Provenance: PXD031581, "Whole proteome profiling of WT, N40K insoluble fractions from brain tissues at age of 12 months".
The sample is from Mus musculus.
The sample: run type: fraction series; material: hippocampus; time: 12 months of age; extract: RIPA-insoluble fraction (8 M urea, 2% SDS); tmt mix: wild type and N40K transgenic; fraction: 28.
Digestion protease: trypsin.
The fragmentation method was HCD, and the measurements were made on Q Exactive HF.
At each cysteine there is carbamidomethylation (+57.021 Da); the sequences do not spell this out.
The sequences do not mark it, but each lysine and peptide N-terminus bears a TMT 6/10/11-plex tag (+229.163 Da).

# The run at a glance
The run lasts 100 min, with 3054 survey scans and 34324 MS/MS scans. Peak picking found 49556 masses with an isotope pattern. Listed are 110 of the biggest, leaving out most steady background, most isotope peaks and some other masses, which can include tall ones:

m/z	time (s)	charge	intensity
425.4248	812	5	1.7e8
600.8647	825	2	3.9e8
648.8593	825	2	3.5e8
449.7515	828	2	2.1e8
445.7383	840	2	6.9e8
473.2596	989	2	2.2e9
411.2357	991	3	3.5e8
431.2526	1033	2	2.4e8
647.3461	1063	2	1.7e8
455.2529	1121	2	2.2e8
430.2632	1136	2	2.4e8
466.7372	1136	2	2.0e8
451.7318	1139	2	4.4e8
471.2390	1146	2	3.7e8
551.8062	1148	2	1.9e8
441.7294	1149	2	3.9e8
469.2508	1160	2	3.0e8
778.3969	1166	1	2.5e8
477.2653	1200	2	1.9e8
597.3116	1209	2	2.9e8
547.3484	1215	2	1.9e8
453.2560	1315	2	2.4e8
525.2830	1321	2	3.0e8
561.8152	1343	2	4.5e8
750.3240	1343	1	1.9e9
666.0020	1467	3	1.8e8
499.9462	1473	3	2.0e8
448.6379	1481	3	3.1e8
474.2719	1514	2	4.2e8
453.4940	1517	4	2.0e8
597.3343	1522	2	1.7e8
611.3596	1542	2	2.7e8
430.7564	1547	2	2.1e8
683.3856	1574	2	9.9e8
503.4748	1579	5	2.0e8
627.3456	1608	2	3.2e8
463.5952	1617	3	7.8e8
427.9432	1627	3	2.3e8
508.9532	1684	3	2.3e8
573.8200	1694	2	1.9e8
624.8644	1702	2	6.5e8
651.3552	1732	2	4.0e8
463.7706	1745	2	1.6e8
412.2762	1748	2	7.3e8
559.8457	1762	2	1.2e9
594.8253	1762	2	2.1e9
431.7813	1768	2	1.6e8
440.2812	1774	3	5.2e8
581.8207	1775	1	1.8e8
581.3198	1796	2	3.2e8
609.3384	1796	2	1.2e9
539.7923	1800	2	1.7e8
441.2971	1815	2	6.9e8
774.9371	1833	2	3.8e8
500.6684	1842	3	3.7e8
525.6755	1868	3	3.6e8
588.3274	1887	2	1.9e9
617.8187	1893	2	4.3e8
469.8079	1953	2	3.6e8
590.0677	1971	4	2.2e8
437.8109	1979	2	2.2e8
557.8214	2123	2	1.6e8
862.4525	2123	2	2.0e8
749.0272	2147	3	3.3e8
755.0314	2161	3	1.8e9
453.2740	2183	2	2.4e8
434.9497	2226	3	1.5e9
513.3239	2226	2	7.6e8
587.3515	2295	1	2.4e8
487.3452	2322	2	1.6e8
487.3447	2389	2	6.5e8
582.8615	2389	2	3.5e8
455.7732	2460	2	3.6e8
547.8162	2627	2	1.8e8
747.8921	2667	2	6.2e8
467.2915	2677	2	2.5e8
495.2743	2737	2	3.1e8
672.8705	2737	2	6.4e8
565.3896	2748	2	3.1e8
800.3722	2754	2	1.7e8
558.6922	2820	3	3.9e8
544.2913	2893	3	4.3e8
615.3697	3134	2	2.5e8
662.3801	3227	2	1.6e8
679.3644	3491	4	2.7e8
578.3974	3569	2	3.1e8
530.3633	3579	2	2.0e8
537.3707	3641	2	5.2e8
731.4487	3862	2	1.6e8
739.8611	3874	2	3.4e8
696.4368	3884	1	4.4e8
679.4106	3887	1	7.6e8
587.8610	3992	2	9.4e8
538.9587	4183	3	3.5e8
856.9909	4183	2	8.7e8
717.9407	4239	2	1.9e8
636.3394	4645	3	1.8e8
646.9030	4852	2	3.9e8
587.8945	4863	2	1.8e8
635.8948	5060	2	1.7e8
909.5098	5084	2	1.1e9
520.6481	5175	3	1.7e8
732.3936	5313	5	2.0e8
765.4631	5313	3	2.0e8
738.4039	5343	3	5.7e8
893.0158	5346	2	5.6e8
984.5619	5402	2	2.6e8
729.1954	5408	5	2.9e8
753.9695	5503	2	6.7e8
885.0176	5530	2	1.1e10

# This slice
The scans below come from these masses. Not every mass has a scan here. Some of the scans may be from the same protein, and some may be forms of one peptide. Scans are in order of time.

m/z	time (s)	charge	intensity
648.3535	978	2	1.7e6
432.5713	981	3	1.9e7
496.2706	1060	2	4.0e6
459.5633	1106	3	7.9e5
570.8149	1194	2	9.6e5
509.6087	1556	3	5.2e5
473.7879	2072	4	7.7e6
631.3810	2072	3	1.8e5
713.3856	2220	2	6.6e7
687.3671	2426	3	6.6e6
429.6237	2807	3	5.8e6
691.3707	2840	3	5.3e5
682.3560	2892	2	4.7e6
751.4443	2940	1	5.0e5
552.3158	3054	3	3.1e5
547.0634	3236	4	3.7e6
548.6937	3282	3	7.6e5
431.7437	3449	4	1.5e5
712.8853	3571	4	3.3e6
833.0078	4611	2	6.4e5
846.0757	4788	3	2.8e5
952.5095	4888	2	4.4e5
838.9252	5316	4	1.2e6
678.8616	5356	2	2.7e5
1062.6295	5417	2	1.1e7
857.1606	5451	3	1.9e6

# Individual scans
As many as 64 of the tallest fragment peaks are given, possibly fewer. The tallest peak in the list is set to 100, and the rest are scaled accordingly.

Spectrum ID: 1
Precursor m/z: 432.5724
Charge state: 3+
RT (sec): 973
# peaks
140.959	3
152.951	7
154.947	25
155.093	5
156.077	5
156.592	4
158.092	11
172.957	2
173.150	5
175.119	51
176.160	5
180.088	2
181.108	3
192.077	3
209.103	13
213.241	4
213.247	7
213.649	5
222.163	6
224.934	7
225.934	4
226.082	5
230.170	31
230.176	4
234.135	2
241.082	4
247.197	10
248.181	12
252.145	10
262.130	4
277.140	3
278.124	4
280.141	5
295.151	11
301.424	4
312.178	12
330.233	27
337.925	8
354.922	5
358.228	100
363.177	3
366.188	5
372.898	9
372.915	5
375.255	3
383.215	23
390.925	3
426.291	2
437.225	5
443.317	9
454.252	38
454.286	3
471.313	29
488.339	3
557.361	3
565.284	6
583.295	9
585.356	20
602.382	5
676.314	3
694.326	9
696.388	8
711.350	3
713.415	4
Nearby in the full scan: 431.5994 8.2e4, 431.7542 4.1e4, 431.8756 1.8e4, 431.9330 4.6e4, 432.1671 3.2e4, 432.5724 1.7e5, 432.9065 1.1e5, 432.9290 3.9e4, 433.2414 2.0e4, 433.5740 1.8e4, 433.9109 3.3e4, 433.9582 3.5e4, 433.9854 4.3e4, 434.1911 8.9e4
Peaks accounted for:
| m/z | ion |
|---|---|
| 175.119 | y1+ |
| 312.178 | y2+ |
| 156.592 | y2++ |
| 383.215 | y3+ |
| 454.252 | y4+ |
| 583.295 | y5+ |
| 711.350 | y6+ |
| 358.228 | b1+ |
| 471.313 | b2+ |
| 585.356 | b3+ |
| 713.415 | b4+ |
| 158.092 | y1-NH3+ |
| 295.151 | y2-NH3+ |
| 366.188 | y3-NH3+ |
| 437.225 | y4-NH3+ |
| 565.284 | y5-H2O+ |
| 694.326 | y6-NH3+ |
| 454.286 | b2-NH3+ |
| 696.388 | b4-NH3+ |
| 330.233 | a1+ |
| 443.317 | a2+ |
| 557.361 | a3+ |
| 181.108 | int AH-CO |
| 209.103 | int AH |
| 280.141 | int AAH |
| 230.170 | intact tag |
Best match: QINQEAAHR
Posterior probability: 99%
Lower-ranked matches: -

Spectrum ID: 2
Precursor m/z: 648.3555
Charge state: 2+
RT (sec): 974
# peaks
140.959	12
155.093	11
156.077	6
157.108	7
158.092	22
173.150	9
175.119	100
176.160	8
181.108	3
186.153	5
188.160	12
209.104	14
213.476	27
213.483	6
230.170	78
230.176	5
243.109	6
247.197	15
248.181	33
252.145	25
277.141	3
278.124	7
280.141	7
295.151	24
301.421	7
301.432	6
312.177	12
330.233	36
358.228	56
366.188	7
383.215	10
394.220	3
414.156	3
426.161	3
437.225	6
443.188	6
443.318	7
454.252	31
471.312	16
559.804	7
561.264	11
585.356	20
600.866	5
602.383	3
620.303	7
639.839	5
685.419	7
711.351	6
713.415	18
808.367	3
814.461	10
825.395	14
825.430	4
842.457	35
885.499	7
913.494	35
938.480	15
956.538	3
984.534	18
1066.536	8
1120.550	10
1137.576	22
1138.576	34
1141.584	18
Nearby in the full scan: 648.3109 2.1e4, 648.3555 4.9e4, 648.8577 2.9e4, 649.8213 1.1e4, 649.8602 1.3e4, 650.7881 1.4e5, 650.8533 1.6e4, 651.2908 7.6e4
Same neutral mass as scan 1, at another charge and at about the same time. Recurring here: that scan's b2+, b3+, b4+, y1+, y2+, y3+, y4+ and y6+.
Peaks accounted for:
| m/z | ion |
|---|---|
| 175.119 | y1+ |
| 312.177 | y2+ |
| 383.215 | y3+ |
| 454.252 | y4+ |
| 711.351 | y6+ |
| 825.395 | y7+ |
| 938.480 | y8+ |
| 358.228 | b1+ |
| 471.312 | b2+ |
| 585.356 | b3+ |
| 713.415 | b4+ |
| 842.457 | b5+ |
| 913.494 | b6+ |
| 984.534 | b7+ |
| 157.108 | y1-H2O+ |
| 158.092 | y1-NH3+ |
| 295.151 | y2-NH3+ |
| 366.188 | y3-NH3+ |
| 437.225 | y4-NH3+ |
| 808.367 | y7-NH3+ |
| 825.430 | b5-NH3+ |
| 330.233 | a1+ |
| 443.318 | a2+ |
| 685.419 | a4+ |
| 814.461 | a5+ |
| 885.499 | a6+ |
| 956.538 | a7+ |
| 639.839 | prec-NH3++ |
| 181.108 | int AH-CO |
| 209.104 | int AH |
| 243.109 | int NQ |
| 280.141 | int AAH |
| 443.188 | int NQEA |
| 230.170 | intact tag |
Best match: QINQEAAHR
Posterior probability: 99%
Lower-ranked matches: -

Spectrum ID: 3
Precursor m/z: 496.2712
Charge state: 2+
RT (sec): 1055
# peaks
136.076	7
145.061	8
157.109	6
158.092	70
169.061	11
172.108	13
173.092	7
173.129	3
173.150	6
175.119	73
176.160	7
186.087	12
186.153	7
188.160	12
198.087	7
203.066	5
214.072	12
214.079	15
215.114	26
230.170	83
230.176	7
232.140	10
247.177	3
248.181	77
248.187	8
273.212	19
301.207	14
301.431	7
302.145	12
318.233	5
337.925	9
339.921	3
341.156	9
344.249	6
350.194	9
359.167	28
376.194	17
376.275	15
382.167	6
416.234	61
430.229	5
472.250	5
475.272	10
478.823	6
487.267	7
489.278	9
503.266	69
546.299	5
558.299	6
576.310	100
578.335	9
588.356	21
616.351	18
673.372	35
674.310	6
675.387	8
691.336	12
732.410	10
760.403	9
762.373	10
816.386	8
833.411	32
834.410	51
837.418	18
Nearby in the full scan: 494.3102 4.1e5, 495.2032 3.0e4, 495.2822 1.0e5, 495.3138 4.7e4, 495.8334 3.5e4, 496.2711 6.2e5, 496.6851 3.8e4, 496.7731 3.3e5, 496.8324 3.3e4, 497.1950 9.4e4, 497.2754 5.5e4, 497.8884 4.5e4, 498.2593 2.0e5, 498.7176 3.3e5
Peaks accounted for:
| m/z | ion |
|---|---|
| 175.119 | y1+ |
| 232.140 | y2+ |
| 376.194 | y4+ |
| 489.278 | y5+ |
| 576.310 | y6+ |
| 691.336 | y7+ |
| 301.207 | b1+ |
| 416.234 | b2+ |
| 503.266 | b3+ |
| 616.351 | b4+ |
| 673.372 | b5+ |
| 760.403 | b6+ |
| 157.109 | y1-H2O+ |
| 158.092 | y1-NH3+ |
| 215.114 | y2-NH3+ |
| 302.145 | y3-NH3+ |
| 359.167 | y4-NH3+ |
| 472.250 | y5-NH3+ |
| 558.299 | y6-H2O+ |
| 674.310 | y7-NH3+ |
| 273.212 | a1+ |
| 475.272 | a3+ |
| 588.356 | a4+ |
| 732.410 | a6+ |
| 487.267 | prec-H2O++ |
| 145.061 | int GS |
| 203.066 | int DS |
| 230.170 | intact tag |
Best match: ADSIGSGR
Posterior probability: 99%
Lower-ranked matches: -

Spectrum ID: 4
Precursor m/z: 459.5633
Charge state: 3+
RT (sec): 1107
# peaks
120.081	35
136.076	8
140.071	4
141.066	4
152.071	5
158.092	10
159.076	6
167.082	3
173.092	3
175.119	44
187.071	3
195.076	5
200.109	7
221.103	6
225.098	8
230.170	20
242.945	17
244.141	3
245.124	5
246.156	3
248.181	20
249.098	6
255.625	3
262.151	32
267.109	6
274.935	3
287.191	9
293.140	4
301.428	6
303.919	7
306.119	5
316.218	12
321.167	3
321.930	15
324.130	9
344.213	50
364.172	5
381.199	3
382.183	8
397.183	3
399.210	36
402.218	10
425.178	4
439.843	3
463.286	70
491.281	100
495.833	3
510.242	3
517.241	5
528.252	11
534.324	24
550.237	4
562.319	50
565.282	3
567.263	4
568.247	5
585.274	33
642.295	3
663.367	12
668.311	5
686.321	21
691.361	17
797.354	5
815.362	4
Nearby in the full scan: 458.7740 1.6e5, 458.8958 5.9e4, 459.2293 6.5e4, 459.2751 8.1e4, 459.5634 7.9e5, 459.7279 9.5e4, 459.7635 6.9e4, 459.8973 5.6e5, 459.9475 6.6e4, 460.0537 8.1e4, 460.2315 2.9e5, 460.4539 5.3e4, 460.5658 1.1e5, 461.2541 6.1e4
Peaks accounted for:
| m/z | ion |
|---|---|
| 175.119 | y1+ |
| 262.151 | y2+ |
| 399.210 | y3+ |
| 200.109 | y3++ |
| 528.252 | y4+ |
| 585.274 | y5+ |
| 293.140 | y5++ |
| 686.321 | y6+ |
| 815.362 | y7+ |
| 517.241 | y9++ |
| 287.191 | b1+ |
| 344.213 | b2+ |
| 491.281 | b3+ |
| 562.319 | b4+ |
| 691.361 | b5+ |
| 158.092 | y1-NH3+ |
| 244.141 | y2-H2O+ |
| 245.124 | y2-NH3+ |
| 381.199 | y3-H2O+ |
| 382.183 | y3-NH3+ |
| 510.242 | y4-H2O+ |
| 255.625 | y4-H2O++ |
| 567.263 | y5-H2O+ |
| 568.247 | y5-NH3+ |
| 668.311 | y6-H2O+ |
| 797.354 | y7-H2O+ |
| 316.218 | a2+ |
| 463.286 | a3+ |
| 534.324 | a4+ |
| 663.367 | a5+ |
| 141.066 | int TG-H2O |
| 159.076 | int TG |
| 187.071 | int GE |
| 225.098 | int HS |
| 249.098 | int EH-H2O |
| 267.109 | int EH |
| 306.119 | int GEH-H2O |
| 324.130 | int GEH |
| 425.178 | int TGEH |
| 120.081 | imm. F |
| 230.170 | intact tag |
Best match: GGFAETGEHSR
Posterior probability: 99%
Lower-ranked matches: -

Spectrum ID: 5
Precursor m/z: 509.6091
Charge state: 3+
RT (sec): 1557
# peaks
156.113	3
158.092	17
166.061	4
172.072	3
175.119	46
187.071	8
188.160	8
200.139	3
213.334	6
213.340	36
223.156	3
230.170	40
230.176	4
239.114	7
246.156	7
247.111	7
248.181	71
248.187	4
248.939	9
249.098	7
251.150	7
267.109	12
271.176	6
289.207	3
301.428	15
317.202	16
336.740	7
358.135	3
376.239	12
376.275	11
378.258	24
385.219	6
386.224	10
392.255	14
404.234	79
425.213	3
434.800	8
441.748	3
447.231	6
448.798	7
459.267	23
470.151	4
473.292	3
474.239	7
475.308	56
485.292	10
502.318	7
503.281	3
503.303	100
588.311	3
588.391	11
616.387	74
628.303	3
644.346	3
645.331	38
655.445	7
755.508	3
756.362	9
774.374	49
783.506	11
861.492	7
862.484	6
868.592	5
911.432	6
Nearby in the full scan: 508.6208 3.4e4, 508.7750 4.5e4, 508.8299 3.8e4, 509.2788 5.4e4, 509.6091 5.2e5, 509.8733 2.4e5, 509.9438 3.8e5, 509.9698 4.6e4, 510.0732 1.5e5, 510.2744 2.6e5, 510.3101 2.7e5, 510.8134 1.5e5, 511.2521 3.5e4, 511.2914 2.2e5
Peaks accounted for:
| m/z | ion |
|---|---|
| 175.119 | y1+ |
| 459.267 | y4+ |
| 588.311 | y5+ |
| 645.331 | y6+ |
| 774.374 | y7+ |
| 911.432 | y8+ |
| 317.202 | b1+ |
| 404.234 | b2+ |
| 503.303 | b3+ |
| 616.387 | b4+ |
| 441.748 | b6++ |
| 158.092 | y1-NH3+ |
| 271.176 | y2-NH3+ |
| 385.219 | y3-NH3+ |
| 628.303 | y6-NH3+ |
| 756.362 | y7-H2O+ |
| 386.224 | b2-H2O+ |
| 485.292 | b3-H2O+ |
| 289.207 | a1+ |
| 376.239 | a2+ |
| 475.308 | a3+ |
| 588.391 | a4+ |
| 172.072 | int GN |
| 187.071 | int EG |
| 223.156 | int LH-CO |
| 239.114 | int HE-CO |
| 249.098 | int HE-H2O |
| 251.150 | int LH |
| 267.109 | int HE |
| 358.135 | int GEGN |
| 230.170 | intact tag |
Best match: SSVLHEGEGNIR
Posterior probability: 99%
Lower-ranked matches: -

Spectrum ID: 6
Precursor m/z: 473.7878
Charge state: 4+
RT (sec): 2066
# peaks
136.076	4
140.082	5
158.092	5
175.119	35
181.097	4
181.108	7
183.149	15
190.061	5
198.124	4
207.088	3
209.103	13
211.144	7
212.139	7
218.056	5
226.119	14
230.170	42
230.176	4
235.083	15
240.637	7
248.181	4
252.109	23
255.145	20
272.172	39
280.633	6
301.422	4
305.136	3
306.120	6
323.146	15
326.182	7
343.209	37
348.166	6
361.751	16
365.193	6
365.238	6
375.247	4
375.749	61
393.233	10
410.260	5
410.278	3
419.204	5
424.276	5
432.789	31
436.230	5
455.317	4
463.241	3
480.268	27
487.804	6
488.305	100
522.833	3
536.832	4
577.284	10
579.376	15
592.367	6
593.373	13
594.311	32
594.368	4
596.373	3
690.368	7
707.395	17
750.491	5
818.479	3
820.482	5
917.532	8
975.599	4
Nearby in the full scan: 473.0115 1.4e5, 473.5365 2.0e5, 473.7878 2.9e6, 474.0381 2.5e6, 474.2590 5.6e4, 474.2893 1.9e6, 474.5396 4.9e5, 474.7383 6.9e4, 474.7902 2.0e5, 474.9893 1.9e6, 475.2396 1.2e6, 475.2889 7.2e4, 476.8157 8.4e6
Peaks accounted for:
| m/z | ion |
|---|---|
| 175.119 | y1+ |
| 272.172 | y2+ |
| 343.209 | y3+ |
| 480.268 | y4+ |
| 240.637 | y4++ |
| 594.311 | y5+ |
| 707.395 | y6+ |
| 820.482 | y7+ |
| 917.532 | y8+ |
| 393.233 | b1+ |
| 750.491 | b2+ |
| 375.749 | b2++ |
| 424.276 | b3++ |
| 975.599 | b4+ |
| 488.305 | b4++ |
| 536.832 | b5++ |
| 593.373 | b6++ |
| 158.092 | y1-NH3+ |
| 255.145 | y2-NH3+ |
| 326.182 | y3-NH3+ |
| 463.241 | y4-NH3+ |
| 577.284 | y5-NH3+ |
| 690.368 | y6-NH3+ |
| 365.238 | a1+ |
| 181.108 | int HA-CO |
| 183.149 | int PL-CO |
| 198.124 | int PQ-CO |
| 209.103 | int HA |
| 211.144 | int PL |
| 226.119 | int PQ |
| 252.109 | int NH |
| 323.146 | int NHA |
| 365.193 | int INH |
| 436.230 | int INHA |
| 455.317 | int KP |
| 136.076 | imm. Y |
| 230.170 | intact tag |
Best match: YKPQPLINHAPR
Posterior probability: 99%
Lower-ranked matches: -

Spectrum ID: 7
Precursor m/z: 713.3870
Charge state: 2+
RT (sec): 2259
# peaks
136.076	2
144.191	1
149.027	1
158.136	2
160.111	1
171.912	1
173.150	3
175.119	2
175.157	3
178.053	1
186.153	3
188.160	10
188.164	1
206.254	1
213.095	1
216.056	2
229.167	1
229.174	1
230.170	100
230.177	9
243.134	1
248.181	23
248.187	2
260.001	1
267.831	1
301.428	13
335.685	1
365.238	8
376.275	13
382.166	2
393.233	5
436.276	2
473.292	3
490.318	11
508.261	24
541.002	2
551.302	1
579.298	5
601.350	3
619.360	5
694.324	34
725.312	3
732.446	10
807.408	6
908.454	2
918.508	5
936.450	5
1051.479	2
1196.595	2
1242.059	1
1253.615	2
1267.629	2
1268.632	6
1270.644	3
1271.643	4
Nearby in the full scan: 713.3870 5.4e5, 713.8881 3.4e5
Peaks accounted for:
| m/z | ion |
|---|---|
| 376.275 | y1+ |
| 490.318 | y2+ |
| 619.360 | y3+ |
| 732.446 | y4+ |
| 918.508 | y6+ |
| 393.233 | b1+ |
| 508.261 | b2+ |
| 579.298 | b3+ |
| 694.324 | b4+ |
| 807.408 | b5+ |
| 936.450 | b6+ |
| 473.292 | y2-NH3+ |
| 601.350 | y3-H2O+ |
| 365.238 | a1+ |
| 551.302 | a3+ |
| 908.454 | a6+ |
| 136.076 | imm. Y |
| 230.170 | intact tag |
Best match: YDADLENK
Posterior probability: 99%
Lower-ranked matches: -

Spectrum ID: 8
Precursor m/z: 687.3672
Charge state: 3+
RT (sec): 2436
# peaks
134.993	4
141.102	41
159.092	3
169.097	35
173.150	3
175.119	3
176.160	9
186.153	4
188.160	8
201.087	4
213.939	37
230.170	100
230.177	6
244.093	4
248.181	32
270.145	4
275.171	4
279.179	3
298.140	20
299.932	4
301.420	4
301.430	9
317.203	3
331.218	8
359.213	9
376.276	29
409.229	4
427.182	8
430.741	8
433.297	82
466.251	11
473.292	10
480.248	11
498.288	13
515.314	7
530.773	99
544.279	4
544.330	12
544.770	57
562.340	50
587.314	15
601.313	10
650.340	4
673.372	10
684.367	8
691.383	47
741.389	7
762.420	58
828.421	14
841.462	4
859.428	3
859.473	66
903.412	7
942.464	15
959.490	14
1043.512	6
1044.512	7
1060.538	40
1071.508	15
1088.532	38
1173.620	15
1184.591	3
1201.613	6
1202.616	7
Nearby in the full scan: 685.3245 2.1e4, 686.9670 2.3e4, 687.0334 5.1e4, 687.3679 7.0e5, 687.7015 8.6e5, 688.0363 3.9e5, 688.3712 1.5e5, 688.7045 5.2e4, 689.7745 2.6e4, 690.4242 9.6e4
Peaks accounted for:
| m/z | ion |
|---|---|
| 376.276 | y1+ |
| 433.297 | y2+ |
| 562.340 | y3+ |
| 691.383 | y4+ |
| 762.420 | y5+ |
| 859.473 | y6+ |
| 359.213 | b1+ |
| 515.314 | b2+ |
| 959.490 | b6+ |
| 480.248 | b6++ |
| 1088.532 | b7+ |
| 544.770 | b7++ |
| 1201.613 | b8+ |
| 601.313 | b8++ |
| 544.330 | y3-H2O+ |
| 673.372 | y4-H2O+ |
| 841.462 | y6-H2O+ |
| 498.288 | b2-NH3+ |
| 684.367 | b3-NH3+ |
| 741.389 | b4-NH3+ |
| 828.421 | b5-NH3+ |
| 942.464 | b6-NH3+ |
| 1071.508 | b7-NH3+ |
| 1184.591 | b8-NH3+ |
| 331.218 | a1+ |
| 1060.538 | a7+ |
| 1173.620 | a8+ |
| 141.102 | int PA-CO |
| 169.097 | int PA |
| 201.087 | int AE |
| 244.093 | int NE |
| 298.140 | int PAE |
| 427.182 | int PAEE |
| 159.092 | imm. W |
| 230.170 | intact tag |
| 1202.616 | b8+ isotope |
Best match: ERWGSNELPAEEGK
Posterior probability: 99%
Lower-ranked matches: -

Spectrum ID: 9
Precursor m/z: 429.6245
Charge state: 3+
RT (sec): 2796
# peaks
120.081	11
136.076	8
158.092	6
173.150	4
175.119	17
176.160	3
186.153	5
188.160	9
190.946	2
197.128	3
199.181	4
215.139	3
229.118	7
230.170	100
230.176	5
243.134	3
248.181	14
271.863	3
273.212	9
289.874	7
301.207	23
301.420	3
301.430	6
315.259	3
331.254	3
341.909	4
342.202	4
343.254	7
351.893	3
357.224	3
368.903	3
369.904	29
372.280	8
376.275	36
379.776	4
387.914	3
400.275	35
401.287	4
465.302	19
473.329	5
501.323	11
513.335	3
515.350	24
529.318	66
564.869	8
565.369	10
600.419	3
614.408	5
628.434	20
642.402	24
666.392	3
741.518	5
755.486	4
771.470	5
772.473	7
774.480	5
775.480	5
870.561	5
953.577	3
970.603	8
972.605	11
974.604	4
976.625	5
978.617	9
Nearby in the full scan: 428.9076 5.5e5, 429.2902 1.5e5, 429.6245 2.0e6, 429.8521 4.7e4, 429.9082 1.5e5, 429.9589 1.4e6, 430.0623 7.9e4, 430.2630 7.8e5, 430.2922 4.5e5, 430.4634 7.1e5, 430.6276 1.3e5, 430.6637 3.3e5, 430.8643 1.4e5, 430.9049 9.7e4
Peaks accounted for:
| m/z | ion |
|---|---|
| 376.275 | y1+ |
| 379.776 | y4++ |
| 301.207 | b1+ |
| 400.275 | b2+ |
| 529.318 | b3+ |
| 642.402 | b4+ |
| 755.486 | b5+ |
| 515.350 | y2-NH3+ |
| 628.434 | y3-NH3+ |
| 741.518 | y4-NH3+ |
| 870.561 | y5-NH3+ |
| 273.212 | a1+ |
| 372.280 | a2+ |
| 501.323 | a3+ |
| 614.408 | a4+ |
| 215.139 | int EL-CO |
| 229.118 | int VE |
| 243.134 | int EL |
| 342.202 | int VEL |
| 230.170 | intact tag |
Best match: AVELLRK
Posterior probability: 50%
Lower-ranked matches: AVEIIRK, 50%

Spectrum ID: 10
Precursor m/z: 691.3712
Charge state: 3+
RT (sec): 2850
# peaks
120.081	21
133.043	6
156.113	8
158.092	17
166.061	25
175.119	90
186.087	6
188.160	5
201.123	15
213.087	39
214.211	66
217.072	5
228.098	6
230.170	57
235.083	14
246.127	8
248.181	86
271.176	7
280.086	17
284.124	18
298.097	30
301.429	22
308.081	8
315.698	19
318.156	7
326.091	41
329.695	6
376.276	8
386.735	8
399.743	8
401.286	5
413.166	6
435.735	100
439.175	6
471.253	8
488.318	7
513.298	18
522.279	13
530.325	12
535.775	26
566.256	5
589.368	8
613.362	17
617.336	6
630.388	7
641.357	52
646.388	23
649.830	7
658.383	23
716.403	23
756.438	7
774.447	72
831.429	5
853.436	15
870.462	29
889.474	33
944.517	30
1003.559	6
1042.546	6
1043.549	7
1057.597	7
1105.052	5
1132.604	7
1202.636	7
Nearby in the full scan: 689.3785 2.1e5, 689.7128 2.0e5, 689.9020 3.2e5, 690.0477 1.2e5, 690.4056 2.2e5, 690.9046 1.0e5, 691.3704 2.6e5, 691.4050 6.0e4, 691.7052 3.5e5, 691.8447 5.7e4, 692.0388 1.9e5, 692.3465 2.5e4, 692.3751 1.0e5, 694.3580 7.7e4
Peaks accounted for:
| m/z | ion |
|---|---|
| 175.119 | y1+ |
| 401.286 | y3+ |
| 488.318 | y4+ |
| 589.368 | y5+ |
| 646.388 | y6+ |
| 774.447 | y8+ |
| 889.474 | y9+ |
| 1202.636 | y12+ |
| 530.325 | b3+ |
| 658.383 | b4+ |
| 329.695 | b4++ |
| 870.462 | b6+ |
| 435.735 | b6++ |
| 471.253 | b7++ |
| 535.775 | b8++ |
| 649.830 | b10++ |
| 158.092 | y1-NH3+ |
| 271.176 | y2-NH3+ |
| 756.438 | y8-H2O+ |
| 513.298 | b3-NH3+ |
| 641.357 | b4-NH3+ |
| 853.436 | b6-NH3+ |
| 630.388 | a4+ |
| 186.087 | int GAG |
| 201.123 | int SL |
| 213.087 | int PD |
| 284.124 | int PDA |
| 413.166 | int PDAE |
| 230.170 | intact tag |
Best match: RGSQPDAELDGAGTSLLR
Posterior probability: 99%
Lower-ranked matches: -

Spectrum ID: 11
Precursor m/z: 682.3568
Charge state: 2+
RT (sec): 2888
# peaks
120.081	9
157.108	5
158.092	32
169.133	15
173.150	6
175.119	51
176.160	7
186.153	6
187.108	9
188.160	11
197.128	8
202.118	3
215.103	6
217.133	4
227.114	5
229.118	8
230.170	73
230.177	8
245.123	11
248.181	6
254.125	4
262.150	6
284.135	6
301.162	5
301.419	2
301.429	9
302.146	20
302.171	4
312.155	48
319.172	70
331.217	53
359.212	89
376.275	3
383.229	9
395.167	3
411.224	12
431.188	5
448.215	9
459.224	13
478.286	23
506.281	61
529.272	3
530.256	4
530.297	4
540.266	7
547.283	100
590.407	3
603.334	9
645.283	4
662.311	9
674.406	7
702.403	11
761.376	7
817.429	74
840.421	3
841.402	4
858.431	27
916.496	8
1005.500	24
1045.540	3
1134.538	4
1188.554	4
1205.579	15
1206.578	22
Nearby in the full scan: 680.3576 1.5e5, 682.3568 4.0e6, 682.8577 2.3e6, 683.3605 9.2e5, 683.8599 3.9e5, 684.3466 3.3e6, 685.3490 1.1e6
Peaks accounted for:
| m/z | ion |
|---|---|
| 175.119 | y1+ |
| 262.150 | y2+ |
| 319.172 | y3+ |
| 448.215 | y4+ |
| 547.283 | y5+ |
| 662.311 | y6+ |
| 761.376 | y7+ |
| 858.431 | y8+ |
| 1005.500 | y9+ |
| 359.212 | b1+ |
| 506.281 | b2+ |
| 603.334 | b3+ |
| 702.403 | b4+ |
| 817.429 | b5+ |
| 916.496 | b6+ |
| 1045.540 | b7+ |
| 157.108 | y1-H2O+ |
| 158.092 | y1-NH3+ |
| 245.123 | y2-NH3+ |
| 301.162 | y3-H2O+ |
| 302.146 | y3-NH3+ |
| 431.188 | y4-NH3+ |
| 529.272 | y5-H2O+ |
| 530.256 | y5-NH3+ |
| 645.283 | y6-NH3+ |
| 840.421 | y8-H2O+ |
| 841.402 | y8-NH3+ |
| 331.217 | a1+ |
| 478.286 | a2+ |
| 674.406 | a4+ |
| 169.133 | int PV-CO |
| 187.108 | int VD-CO |
| 197.128 | int PV |
| 215.103 | int VD |
| 229.118 | int VE |
| 312.155 | int PVD |
| 411.224 | int PVDV |
| 459.224 | int FPVD |
| 540.266 | int PVDVE |
| 120.081 | imm. F |
| 230.170 | intact tag |
Best match: EFPVDVEGSR
Posterior probability: 99%
Lower-ranked matches: -

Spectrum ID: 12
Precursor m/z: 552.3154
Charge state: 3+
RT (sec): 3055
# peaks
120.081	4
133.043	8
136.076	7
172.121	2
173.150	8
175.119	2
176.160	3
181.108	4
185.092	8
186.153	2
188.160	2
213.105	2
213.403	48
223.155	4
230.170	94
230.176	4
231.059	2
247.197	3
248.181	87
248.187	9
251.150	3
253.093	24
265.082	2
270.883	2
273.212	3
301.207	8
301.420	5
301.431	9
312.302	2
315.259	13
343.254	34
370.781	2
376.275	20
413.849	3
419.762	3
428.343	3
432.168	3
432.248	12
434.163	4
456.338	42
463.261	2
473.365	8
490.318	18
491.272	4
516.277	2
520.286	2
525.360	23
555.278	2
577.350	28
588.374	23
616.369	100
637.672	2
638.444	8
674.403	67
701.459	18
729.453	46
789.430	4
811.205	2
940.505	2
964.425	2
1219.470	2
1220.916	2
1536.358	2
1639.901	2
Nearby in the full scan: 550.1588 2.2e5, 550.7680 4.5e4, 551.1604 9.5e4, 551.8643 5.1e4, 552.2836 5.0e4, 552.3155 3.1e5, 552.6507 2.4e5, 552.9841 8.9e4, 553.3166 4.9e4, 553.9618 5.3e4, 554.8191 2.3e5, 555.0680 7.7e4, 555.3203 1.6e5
Peaks accounted for:
| m/z | ion |
|---|---|
| 376.275 | y1+ |
| 490.318 | y2+ |
| 577.350 | y3+ |
| 674.403 | y4+ |
| 789.430 | y5+ |
| 520.286 | y7++ |
| 343.254 | b1+ |
| 456.338 | b2+ |
| 616.369 | b3+ |
| 729.453 | b4+ |
| 491.272 | b6++ |
| 315.259 | a1+ |
| 428.343 | a2+ |
| 588.374 | a3+ |
| 701.459 | a4+ |
| 185.092 | int PS |
| 223.155 | int LH-CO |
| 251.150 | int LH |
| 253.093 | int HD |
| 133.043 | imm. C(cam) |
| 230.170 | intact tag |
Best match: LLCLHDPSNK
Posterior probability: 99%
Lower-ranked matches: -

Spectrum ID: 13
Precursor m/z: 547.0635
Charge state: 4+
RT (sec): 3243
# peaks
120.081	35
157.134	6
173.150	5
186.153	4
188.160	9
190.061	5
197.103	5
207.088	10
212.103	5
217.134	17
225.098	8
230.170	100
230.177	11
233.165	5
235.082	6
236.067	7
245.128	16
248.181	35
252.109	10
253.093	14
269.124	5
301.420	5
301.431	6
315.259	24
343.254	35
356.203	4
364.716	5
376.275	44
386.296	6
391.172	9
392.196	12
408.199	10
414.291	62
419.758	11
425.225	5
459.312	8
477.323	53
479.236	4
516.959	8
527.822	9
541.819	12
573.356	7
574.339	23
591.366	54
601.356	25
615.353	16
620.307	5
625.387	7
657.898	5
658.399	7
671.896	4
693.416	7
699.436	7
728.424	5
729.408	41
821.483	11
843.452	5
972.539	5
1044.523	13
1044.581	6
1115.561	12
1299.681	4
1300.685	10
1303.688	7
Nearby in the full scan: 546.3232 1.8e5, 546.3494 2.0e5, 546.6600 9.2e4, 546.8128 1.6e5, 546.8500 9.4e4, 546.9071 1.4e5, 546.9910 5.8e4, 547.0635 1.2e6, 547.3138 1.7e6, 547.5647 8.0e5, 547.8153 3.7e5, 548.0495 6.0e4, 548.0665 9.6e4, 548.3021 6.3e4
Peaks accounted for:
| m/z | ion |
|---|---|
| 376.275 | y1+ |
| 477.323 | y2+ |
| 591.366 | y3+ |
| 728.424 | y4+ |
| 364.716 | y4++ |
| 843.452 | y5+ |
| 343.254 | b1+ |
| 414.291 | b2+ |
| 625.387 | b4+ |
| 419.758 | b6++ |
| 541.819 | b8++ |
| 615.353 | b9++ |
| 671.896 | b10++ |
| 729.408 | b11++ |
| 459.312 | y2-H2O+ |
| 573.356 | y3-H2O+ |
| 574.339 | y3-NH3+ |
| 356.203 | y4-NH3++ |
| 821.483 | b6-NH3+ |
| 315.259 | a1+ |
| 386.296 | a2+ |
| 212.103 | int PN |
| 217.134 | int PF-CO |
| 225.098 | int DH-CO |
| 245.128 | int PF |
| 252.109 | int HN |
| 253.093 | int DH |
| 269.124 | int PNG |
| 392.196 | int PFF |
| 425.225 | int PNGR |
| 620.307 | int PFFID |
| 120.081 | imm. F |
| 230.170 | intact tag |
Best match: IAPNGRPFFIDHNTK
Posterior probability: 99%
Lower-ranked matches: -

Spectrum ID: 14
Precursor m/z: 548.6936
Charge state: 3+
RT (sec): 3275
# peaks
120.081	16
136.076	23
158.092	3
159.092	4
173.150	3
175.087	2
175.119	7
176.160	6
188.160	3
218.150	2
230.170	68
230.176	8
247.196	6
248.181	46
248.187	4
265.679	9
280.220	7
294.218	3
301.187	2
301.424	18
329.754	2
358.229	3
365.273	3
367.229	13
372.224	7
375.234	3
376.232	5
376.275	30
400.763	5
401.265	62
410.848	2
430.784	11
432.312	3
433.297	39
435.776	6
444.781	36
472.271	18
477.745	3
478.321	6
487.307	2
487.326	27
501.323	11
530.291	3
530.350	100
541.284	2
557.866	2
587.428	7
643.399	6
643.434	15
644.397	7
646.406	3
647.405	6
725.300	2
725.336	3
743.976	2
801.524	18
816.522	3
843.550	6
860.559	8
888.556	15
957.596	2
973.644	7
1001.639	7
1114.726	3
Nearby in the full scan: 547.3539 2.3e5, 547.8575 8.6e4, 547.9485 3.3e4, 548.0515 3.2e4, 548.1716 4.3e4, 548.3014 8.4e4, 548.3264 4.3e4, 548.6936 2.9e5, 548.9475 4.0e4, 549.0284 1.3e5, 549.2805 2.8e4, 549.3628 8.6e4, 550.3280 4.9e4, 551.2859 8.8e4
Peaks accounted for:
| m/z | ion |
|---|---|
| 376.275 | y1+ |
| 433.297 | y2+ |
| 530.350 | y3+ |
| 265.679 | y3++ |
| 643.434 | y4+ |
| 843.550 | y6+ |
| 587.428 | b1+ |
| 294.218 | b1++ |
| 801.524 | b3+ |
| 401.265 | b3++ |
| 888.556 | b4+ |
| 444.781 | b4++ |
| 1001.639 | b5+ |
| 501.323 | b5++ |
| 1114.726 | b6+ |
| 557.866 | b6++ |
| 435.776 | b4-H2O++ |
| 860.559 | a4+ |
| 973.644 | a5+ |
| 230.170 | intact tag |
Best match: KVDSILPGK
Posterior probability: 99%
Lower-ranked matches: -

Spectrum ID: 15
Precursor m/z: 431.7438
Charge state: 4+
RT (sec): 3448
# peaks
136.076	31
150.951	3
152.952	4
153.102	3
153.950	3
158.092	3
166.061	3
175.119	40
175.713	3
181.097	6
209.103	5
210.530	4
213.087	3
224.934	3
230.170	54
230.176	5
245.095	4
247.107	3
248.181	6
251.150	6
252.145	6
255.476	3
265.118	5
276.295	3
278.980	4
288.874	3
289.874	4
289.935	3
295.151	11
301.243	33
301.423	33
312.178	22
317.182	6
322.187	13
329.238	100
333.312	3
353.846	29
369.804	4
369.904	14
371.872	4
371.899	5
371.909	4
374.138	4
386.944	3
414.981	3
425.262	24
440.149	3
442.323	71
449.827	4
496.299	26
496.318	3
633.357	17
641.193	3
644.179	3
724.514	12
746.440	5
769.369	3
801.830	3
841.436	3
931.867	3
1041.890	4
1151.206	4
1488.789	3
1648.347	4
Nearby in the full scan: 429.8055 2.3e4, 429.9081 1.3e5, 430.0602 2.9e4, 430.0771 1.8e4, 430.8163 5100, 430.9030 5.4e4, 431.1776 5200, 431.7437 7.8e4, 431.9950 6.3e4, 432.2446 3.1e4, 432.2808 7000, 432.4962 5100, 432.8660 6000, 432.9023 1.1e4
Peaks accounted for:
| m/z | ion |
|---|---|
| 175.119 | y1+ |
| 312.178 | y2+ |
| 425.262 | y3+ |
| 496.299 | y4+ |
| 633.357 | y5+ |
| 317.182 | y5++ |
| 746.440 | y6+ |
| 329.238 | b1+ |
| 442.323 | b2+ |
| 158.092 | y1-NH3+ |
| 295.151 | y2-NH3+ |
| 301.243 | a1+ |
| 209.103 | int HA |
| 245.095 | int PM[Oxidation] |
| 251.150 | int LH |
| 322.187 | int LHA |
| 374.138 | int PM[Oxidation]E |
| 440.149 | int M[Oxidation]EY |
| 136.076 | imm. Y |
| 230.170 | intact tag |
Best match: VIPM[Oxidation]EYLHAIHR
Posterior probability: 99%
Lower-ranked matches: -

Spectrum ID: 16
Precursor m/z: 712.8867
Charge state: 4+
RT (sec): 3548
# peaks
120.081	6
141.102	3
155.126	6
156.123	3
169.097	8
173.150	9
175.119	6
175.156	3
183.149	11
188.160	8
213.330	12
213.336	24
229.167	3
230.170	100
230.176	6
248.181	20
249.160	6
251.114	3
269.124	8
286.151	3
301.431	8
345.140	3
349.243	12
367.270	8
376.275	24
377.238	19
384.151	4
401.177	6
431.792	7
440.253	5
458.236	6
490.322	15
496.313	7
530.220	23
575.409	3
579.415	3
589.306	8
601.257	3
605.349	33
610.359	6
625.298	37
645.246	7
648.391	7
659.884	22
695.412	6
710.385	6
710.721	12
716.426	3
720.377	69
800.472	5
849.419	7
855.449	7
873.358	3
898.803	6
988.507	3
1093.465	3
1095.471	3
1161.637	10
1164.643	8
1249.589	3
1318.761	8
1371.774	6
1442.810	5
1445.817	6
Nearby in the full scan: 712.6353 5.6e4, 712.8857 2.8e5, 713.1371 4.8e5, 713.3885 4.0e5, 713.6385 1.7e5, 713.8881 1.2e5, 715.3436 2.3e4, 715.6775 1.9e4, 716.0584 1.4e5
Peaks accounted for:
| m/z | ion |
|---|---|
| 376.275 | y1+ |
| 367.270 | y2++ |
| 431.792 | y3++ |
| 496.313 | y4++ |
| 1318.761 | y7+ |
| 659.884 | y7++ |
| 716.426 | y8++ |
| 800.472 | y10++ |
| 710.385 | y14+++ |
| 377.238 | b1+ |
| 490.322 | b2+ |
| 605.349 | b3+ |
| 720.377 | b4+ |
| 849.419 | b5+ |
| 1249.589 | b8+ |
| 625.298 | b8++ |
| 349.243 | a1+ |
| 141.102 | int AP-CO |
| 169.097 | int AP |
| 286.151 | int ER |
| 401.177 | int DER |
| 530.220 | int DERE |
| 120.081 | imm. F |
| 230.170 | intact tag |
| 710.721 | y14+++ isotope |
Best match: FLDDEREDAPLPTEEEKK
Posterior probability: 99%
Lower-ranked matches: -

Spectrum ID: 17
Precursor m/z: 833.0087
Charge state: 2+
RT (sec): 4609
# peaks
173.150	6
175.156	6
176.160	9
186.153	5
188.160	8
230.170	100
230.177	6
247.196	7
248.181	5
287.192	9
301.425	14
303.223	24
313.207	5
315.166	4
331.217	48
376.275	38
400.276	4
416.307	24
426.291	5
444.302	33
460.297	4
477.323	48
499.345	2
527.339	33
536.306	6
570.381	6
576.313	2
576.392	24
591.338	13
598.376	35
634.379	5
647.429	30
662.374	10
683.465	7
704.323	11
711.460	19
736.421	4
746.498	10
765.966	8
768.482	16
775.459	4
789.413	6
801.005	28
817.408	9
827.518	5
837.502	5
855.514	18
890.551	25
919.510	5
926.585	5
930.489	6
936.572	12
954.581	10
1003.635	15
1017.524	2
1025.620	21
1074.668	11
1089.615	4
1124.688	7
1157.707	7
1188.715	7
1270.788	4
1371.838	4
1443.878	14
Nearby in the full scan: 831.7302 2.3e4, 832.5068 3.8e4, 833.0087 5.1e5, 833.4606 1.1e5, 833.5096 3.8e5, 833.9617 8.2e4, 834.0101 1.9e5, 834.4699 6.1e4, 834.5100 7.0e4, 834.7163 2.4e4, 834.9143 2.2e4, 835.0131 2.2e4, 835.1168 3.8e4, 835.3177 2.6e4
Peaks accounted for:
| m/z | ion |
|---|---|
| 376.275 | y1+ |
| 477.323 | y2+ |
| 576.392 | y3+ |
| 647.429 | y4+ |
| 746.498 | y5+ |
| 890.551 | y7+ |
| 1003.635 | y8+ |
| 1074.668 | y9+ |
| 331.217 | b1+ |
| 444.302 | b2+ |
| 591.338 | b3+ |
| 662.374 | b4+ |
| 775.459 | b5+ |
| 919.510 | b7+ |
| 1089.615 | b9+ |
| 460.297 | y2-NH3+ |
| 1157.707 | y10-CH4SO+ |
| 1270.788 | y11-CH4SO+ |
| 426.291 | b2-H2O+ |
| 527.339 | b3-CH4SO+ |
| 598.376 | b4-CH4SO+ |
| 711.460 | b5-CH4SO+ |
| 768.482 | b6-CH4SO+ |
| 855.514 | b7-CH4SO+ |
| 954.581 | b8-CH4SO+ |
| 1025.620 | b9-CH4SO+ |
| 1124.688 | b10-CH4SO+ |
| 303.223 | a1+ |
| 416.307 | a2+ |
| 634.379 | a4+ |
| 801.005 | prec-CH4SO++ |
| 315.166 | int GSVA |
| 230.170 | intact tag |
Best match: TLM[Oxidation]ALGSVAVTK
Posterior probability: 99%
Lower-ranked matches: -

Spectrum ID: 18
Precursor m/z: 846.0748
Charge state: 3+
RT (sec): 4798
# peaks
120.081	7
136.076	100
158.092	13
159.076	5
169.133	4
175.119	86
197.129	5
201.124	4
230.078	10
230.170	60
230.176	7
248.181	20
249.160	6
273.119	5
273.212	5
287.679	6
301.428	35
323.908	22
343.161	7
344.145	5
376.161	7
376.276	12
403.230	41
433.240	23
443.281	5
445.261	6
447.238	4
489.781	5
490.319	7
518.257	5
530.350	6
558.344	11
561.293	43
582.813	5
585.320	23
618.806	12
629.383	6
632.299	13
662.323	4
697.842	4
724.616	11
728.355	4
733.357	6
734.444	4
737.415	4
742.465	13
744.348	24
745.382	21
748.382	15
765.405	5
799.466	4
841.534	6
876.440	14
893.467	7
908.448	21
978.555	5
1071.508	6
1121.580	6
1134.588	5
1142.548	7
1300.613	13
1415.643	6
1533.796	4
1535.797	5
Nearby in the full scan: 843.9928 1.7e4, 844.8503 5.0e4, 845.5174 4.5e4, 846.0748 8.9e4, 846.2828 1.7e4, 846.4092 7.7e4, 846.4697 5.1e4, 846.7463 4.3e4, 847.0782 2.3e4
Peaks accounted for:
| m/z | ion |
|---|---|
| 175.119 | y1+ |
| 403.230 | y3+ |
| 518.257 | y4+ |
| 632.299 | y5+ |
| 745.382 | y6+ |
| 908.448 | y7+ |
| 1071.508 | y8+ |
| 1142.548 | y9+ |
| 1300.613 | y11+ |
| 1415.643 | y12+ |
| 765.405 | b4+ |
| 893.467 | b5+ |
| 447.238 | b5++ |
| 1121.580 | b7+ |
| 561.293 | b7++ |
| 618.806 | b8++ |
| 662.323 | b9++ |
| 697.842 | b10++ |
| 733.357 | b11++ |
| 158.092 | y1-NH3+ |
| 273.119 | y2-NH3+ |
| 728.355 | y6-NH3+ |
| 585.320 | b3-NH3+ |
| 748.382 | b4-NH3+ |
| 876.440 | b5-NH3+ |
| 737.415 | a4+ |
| 159.076 | int SA |
| 230.078 | int ND |
| 343.161 | int LND |
| 344.145 | int LN[Deamidated]D |
| 136.076 | imm. Y |
| 230.170 | intact tag |
Best match: SREYQLN[Deamidated]DSAAYYLNDLDR
Posterior probability: 98%
Lower-ranked matches: -

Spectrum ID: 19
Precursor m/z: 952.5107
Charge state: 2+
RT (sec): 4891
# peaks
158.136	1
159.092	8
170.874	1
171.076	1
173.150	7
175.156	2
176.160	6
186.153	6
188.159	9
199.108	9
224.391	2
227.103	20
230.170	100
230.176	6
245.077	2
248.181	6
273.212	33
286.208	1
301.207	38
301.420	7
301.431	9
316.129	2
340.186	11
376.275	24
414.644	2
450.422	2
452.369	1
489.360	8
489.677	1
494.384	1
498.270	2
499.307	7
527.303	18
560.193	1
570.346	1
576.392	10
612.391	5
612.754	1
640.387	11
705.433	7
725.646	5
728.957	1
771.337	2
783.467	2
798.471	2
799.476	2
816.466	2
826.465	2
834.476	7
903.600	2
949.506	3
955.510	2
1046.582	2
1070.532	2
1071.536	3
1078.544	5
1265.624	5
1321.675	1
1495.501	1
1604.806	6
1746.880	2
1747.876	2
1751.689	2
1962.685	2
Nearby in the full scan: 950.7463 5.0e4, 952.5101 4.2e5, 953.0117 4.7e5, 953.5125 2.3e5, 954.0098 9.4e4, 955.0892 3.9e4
Peaks accounted for:
| m/z | ion |
|---|---|
| 376.275 | y1+ |
| 489.360 | y2+ |
| 576.392 | y3+ |
| 705.433 | y4+ |
| 834.476 | y5+ |
| 949.506 | y6+ |
| 1078.544 | y7+ |
| 301.207 | b1+ |
| 527.303 | b3+ |
| 640.387 | b4+ |
| 826.465 | b5+ |
| 955.510 | b6+ |
| 1070.532 | b7+ |
| 816.466 | y5-H2O+ |
| 273.212 | a1+ |
| 499.307 | a3+ |
| 612.391 | a4+ |
| 798.471 | a5+ |
| 199.108 | int PE-CO |
| 227.103 | int PE |
| 245.077 | int ED |
| 316.129 | int WE |
| 340.186 | int PEL |
| 159.092 | imm. W |
| 230.170 | intact tag |
| 1071.536 | b7+ isotope |
Best match: APELWEDEESLK
Posterior probability: 99%
Lower-ranked matches: -

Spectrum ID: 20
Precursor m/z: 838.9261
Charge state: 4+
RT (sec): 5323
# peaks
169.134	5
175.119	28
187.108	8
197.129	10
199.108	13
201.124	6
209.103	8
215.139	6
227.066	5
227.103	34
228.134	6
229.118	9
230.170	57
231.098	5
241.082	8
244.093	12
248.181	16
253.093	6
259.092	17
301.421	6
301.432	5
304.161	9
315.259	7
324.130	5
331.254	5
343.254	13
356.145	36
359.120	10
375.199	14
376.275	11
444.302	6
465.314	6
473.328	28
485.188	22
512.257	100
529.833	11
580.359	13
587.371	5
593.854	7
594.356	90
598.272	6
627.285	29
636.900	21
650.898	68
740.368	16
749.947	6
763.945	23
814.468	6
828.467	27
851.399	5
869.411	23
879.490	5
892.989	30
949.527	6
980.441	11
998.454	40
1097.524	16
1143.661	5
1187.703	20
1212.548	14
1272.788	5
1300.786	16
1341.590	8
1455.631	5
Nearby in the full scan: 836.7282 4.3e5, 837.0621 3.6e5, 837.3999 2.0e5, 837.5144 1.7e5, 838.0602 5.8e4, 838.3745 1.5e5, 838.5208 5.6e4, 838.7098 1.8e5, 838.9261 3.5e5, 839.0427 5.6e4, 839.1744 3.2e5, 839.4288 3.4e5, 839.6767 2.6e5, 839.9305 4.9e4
Peaks accounted for:
| m/z | ion |
|---|---|
| 175.119 | y1+ |
| 304.161 | y2+ |
| 375.199 | y3+ |
| 512.257 | y4+ |
| 627.285 | y5+ |
| 740.368 | y6+ |
| 869.411 | y7+ |
| 998.454 | y8+ |
| 1097.524 | y9+ |
| 1212.548 | y10+ |
| 1341.590 | y11+ |
| 1455.631 | y12+ |
| 343.254 | b1+ |
| 444.302 | b2+ |
| 465.314 | b4++ |
| 529.833 | b5++ |
| 1187.703 | b6+ |
| 594.356 | b6++ |
| 1300.786 | b7+ |
| 650.898 | b7++ |
| 763.945 | b9++ |
| 828.467 | b10++ |
| 892.989 | b11++ |
| 949.527 | b12++ |
| 851.399 | y7-H2O+ |
| 980.441 | y8-H2O+ |
| 315.259 | a1+ |
| 1272.788 | a7+ |
| 199.108 | int PE-CO |
| 201.124 | int VE-CO |
| 209.103 | int HA |
| 227.103 | int PE |
| 228.134 | int LN |
| 229.118 | int VE |
| 231.098 | int EE-CO |
| 241.082 | int EE-H2O |
| 244.093 | int NE |
| 253.093 | int DH |
| 259.092 | int EE |
| 324.130 | int DHA |
| 356.145 | int PEE |
| 359.120 | int NED |
| 485.188 | int PEEE |
| 587.371 | int TQK |
| 598.272 | int PEEEL |
| 230.170 | intact tag |
Best match: LTQKEEIPEEELNEDVEEIDHAER
Posterior probability: 99%
Lower-ranked matches: -

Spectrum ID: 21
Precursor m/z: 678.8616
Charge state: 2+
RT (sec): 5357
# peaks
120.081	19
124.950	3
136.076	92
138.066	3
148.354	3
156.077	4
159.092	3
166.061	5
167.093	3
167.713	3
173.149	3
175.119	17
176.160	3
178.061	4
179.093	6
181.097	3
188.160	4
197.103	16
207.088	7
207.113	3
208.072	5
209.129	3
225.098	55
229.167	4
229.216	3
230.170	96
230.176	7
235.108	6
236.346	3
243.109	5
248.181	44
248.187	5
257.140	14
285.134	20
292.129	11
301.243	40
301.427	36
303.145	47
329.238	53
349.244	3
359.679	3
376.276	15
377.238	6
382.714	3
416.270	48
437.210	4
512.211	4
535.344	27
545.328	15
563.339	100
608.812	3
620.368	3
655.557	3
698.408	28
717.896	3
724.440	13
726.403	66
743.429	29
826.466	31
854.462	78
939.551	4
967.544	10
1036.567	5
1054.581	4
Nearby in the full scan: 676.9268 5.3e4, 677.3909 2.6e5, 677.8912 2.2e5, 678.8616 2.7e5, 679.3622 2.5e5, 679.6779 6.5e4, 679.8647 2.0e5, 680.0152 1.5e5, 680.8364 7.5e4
Peaks accounted for:
| m/z | ion |
|---|---|
| 303.145 | y2+ |
| 329.238 | b1+ |
| 416.270 | b2+ |
| 563.339 | b3+ |
| 726.403 | b4+ |
| 854.462 | b5+ |
| 967.544 | b6+ |
| 1054.581 | b7+ |
| 285.134 | y2-H2O+ |
| 545.328 | b3-H2O+ |
| 1036.567 | b7-H2O+ |
| 301.243 | a1+ |
| 535.344 | a3+ |
| 698.408 | a4+ |
| 826.466 | a5+ |
| 939.551 | a6+ |
| 197.103 | int SH-CO |
| 207.088 | int SH-H2O |
| 207.113 | int SF-CO |
| 225.098 | int SH |
| 235.108 | int SF |
| 292.129 | int YQ |
| 120.081 | imm. F |
| 136.076 | imm. Y |
| 230.170 | intact tag |
Best match: VSFYQLSHF
Posterior probability: 99%
Lower-ranked matches: -

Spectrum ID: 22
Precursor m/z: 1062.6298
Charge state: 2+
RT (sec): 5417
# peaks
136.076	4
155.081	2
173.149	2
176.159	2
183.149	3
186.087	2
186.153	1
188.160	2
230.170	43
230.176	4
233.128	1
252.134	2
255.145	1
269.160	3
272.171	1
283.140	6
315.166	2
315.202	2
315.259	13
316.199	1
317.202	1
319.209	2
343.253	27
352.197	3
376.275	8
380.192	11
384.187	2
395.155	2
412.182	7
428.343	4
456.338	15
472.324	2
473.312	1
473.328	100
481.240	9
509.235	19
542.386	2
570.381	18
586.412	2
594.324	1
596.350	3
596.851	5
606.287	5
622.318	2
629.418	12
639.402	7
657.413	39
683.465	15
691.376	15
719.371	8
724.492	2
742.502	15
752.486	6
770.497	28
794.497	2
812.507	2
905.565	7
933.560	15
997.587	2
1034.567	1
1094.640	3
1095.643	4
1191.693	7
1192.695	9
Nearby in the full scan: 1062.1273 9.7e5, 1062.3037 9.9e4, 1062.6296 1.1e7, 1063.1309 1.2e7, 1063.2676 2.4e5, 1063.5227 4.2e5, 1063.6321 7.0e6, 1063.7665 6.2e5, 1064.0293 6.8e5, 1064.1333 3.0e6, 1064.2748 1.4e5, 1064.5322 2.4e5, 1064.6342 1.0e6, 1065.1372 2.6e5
Peaks accounted for:
| m/z | ion |
|---|---|
| 376.275 | y1+ |
| 473.328 | y2+ |
| 586.412 | y3+ |
| 683.465 | y4+ |
| 812.507 | y5+ |
| 997.587 | y7+ |
| 1094.640 | y8+ |
| 1191.693 | y9+ |
| 596.350 | y9++ |
| 343.253 | b1+ |
| 456.338 | b2+ |
| 570.381 | b3+ |
| 657.413 | b4+ |
| 770.497 | b5+ |
| 933.560 | b6+ |
| 794.497 | y5-H2O+ |
| 639.402 | b4-H2O+ |
| 752.486 | b5-H2O+ |
| 315.259 | a1+ |
| 428.343 | a2+ |
| 542.386 | a3+ |
| 629.418 | a4+ |
| 742.502 | a5+ |
| 905.565 | a6+ |
| 155.081 | int PG |
| 186.087 | int GQ |
| 252.134 | int PPG |
| 283.140 | int PGQ |
| 315.166 | int INS |
| 380.192 | int PPGQ |
| 412.182 | int PGQE |
| 509.235 | int PPGQE |
| 606.287 | int PPGQEP |
| 622.318 | int PGQEPI |
| 136.076 | imm. Y |
| 230.170 | intact tag |
| 596.851 | y9++ isotope |
| 1095.643 | y8+ isotope |
| 1192.695 | y9+ isotope |
Best match: LINSLYPPGQEPIPK
Posterior probability: 99%
Lower-ranked matches: -

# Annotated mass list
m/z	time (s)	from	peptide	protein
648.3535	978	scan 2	QINQEAAHR	Nedd4l
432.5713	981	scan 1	QINQEAAHR	Nedd4l
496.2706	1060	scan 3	ADSIGSGR	Agap1
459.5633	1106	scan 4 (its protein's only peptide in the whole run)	GGFAETGEHSR	Gpatch2 (rests on one peptide)
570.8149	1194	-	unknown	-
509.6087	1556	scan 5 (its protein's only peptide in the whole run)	SSVLHEGEGNIR	Vps41 (rests on one peptide)
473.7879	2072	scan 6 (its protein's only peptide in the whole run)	YKPQPLINHAPR	Cdk17 (rests on one peptide)
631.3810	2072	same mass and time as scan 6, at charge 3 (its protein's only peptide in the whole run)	YKPQPLINHAPR	Cdk17 (rests on one peptide)
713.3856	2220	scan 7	YDADLENK	Tagln3
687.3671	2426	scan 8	ERWGSNELPAEEGK	Atp2a2
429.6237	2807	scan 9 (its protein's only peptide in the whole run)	AVELLRK (I or L uncertain)	Psmb2 (or a close relative) (rests on one peptide)
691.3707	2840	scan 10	RGSQPDAELDGAGTSLLR	Prrt3
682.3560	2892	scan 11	EFPVDVEGSR	Kalrn
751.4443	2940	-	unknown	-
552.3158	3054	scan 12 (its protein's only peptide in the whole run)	LLCLHDPSNK	Kdm3b (rests on one peptide)
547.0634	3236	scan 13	IAPNGRPFFIDHNTK	Nedd4l
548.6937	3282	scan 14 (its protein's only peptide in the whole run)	KVDSILPGK	Foxred1 (rests on one peptide)
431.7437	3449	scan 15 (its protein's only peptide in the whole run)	VIPM[Oxidation]EYLHAIHR	Tk2 (rests on one peptide)
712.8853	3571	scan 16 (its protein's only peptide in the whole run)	FLDDEREDAPLPTEEEKK	Rapgef4 (rests on one peptide)
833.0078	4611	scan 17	TLM[Oxidation]ALGSVAVTK	Tagln3
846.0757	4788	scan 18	SREYQLN[Deamidated]DSAAYYLNDLDR	Gnai1
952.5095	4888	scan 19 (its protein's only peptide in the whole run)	APELWEDEESLK	Ptprn2 (rests on one peptide)
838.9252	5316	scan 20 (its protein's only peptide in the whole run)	LTQKEEIPEEELNEDVEEIDHAER	Atp2b2 (rests on one peptide)
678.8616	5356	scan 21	VSFYQLSHF	Atp2a2
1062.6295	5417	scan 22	LINSLYPPGQEPIPK	Tagln3
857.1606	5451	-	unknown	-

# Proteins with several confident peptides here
- Scans 1, 2 and 13: 2 peptides of E3 ubiquitin-protein ligase NEDD4-like (Nedd4l, Q8CFI0). These scans cover residues 267-275 and 536-550 of its 1004 residues.
- Scans 7, 17 and 22: 3 peptides of Transgelin-3 (Tagln3, Q9R1Q8). These scans cover residues 22-29, 65-79 and 128-139 of its 199 residues.
- Scans 8 and 21: 2 peptides of Sarcoplasmic/endoplasmic reticulum calcium ATPase 2 (Atp2a2, O55143). These scans cover residues 34-47 and 864-872 of its 1044 residues.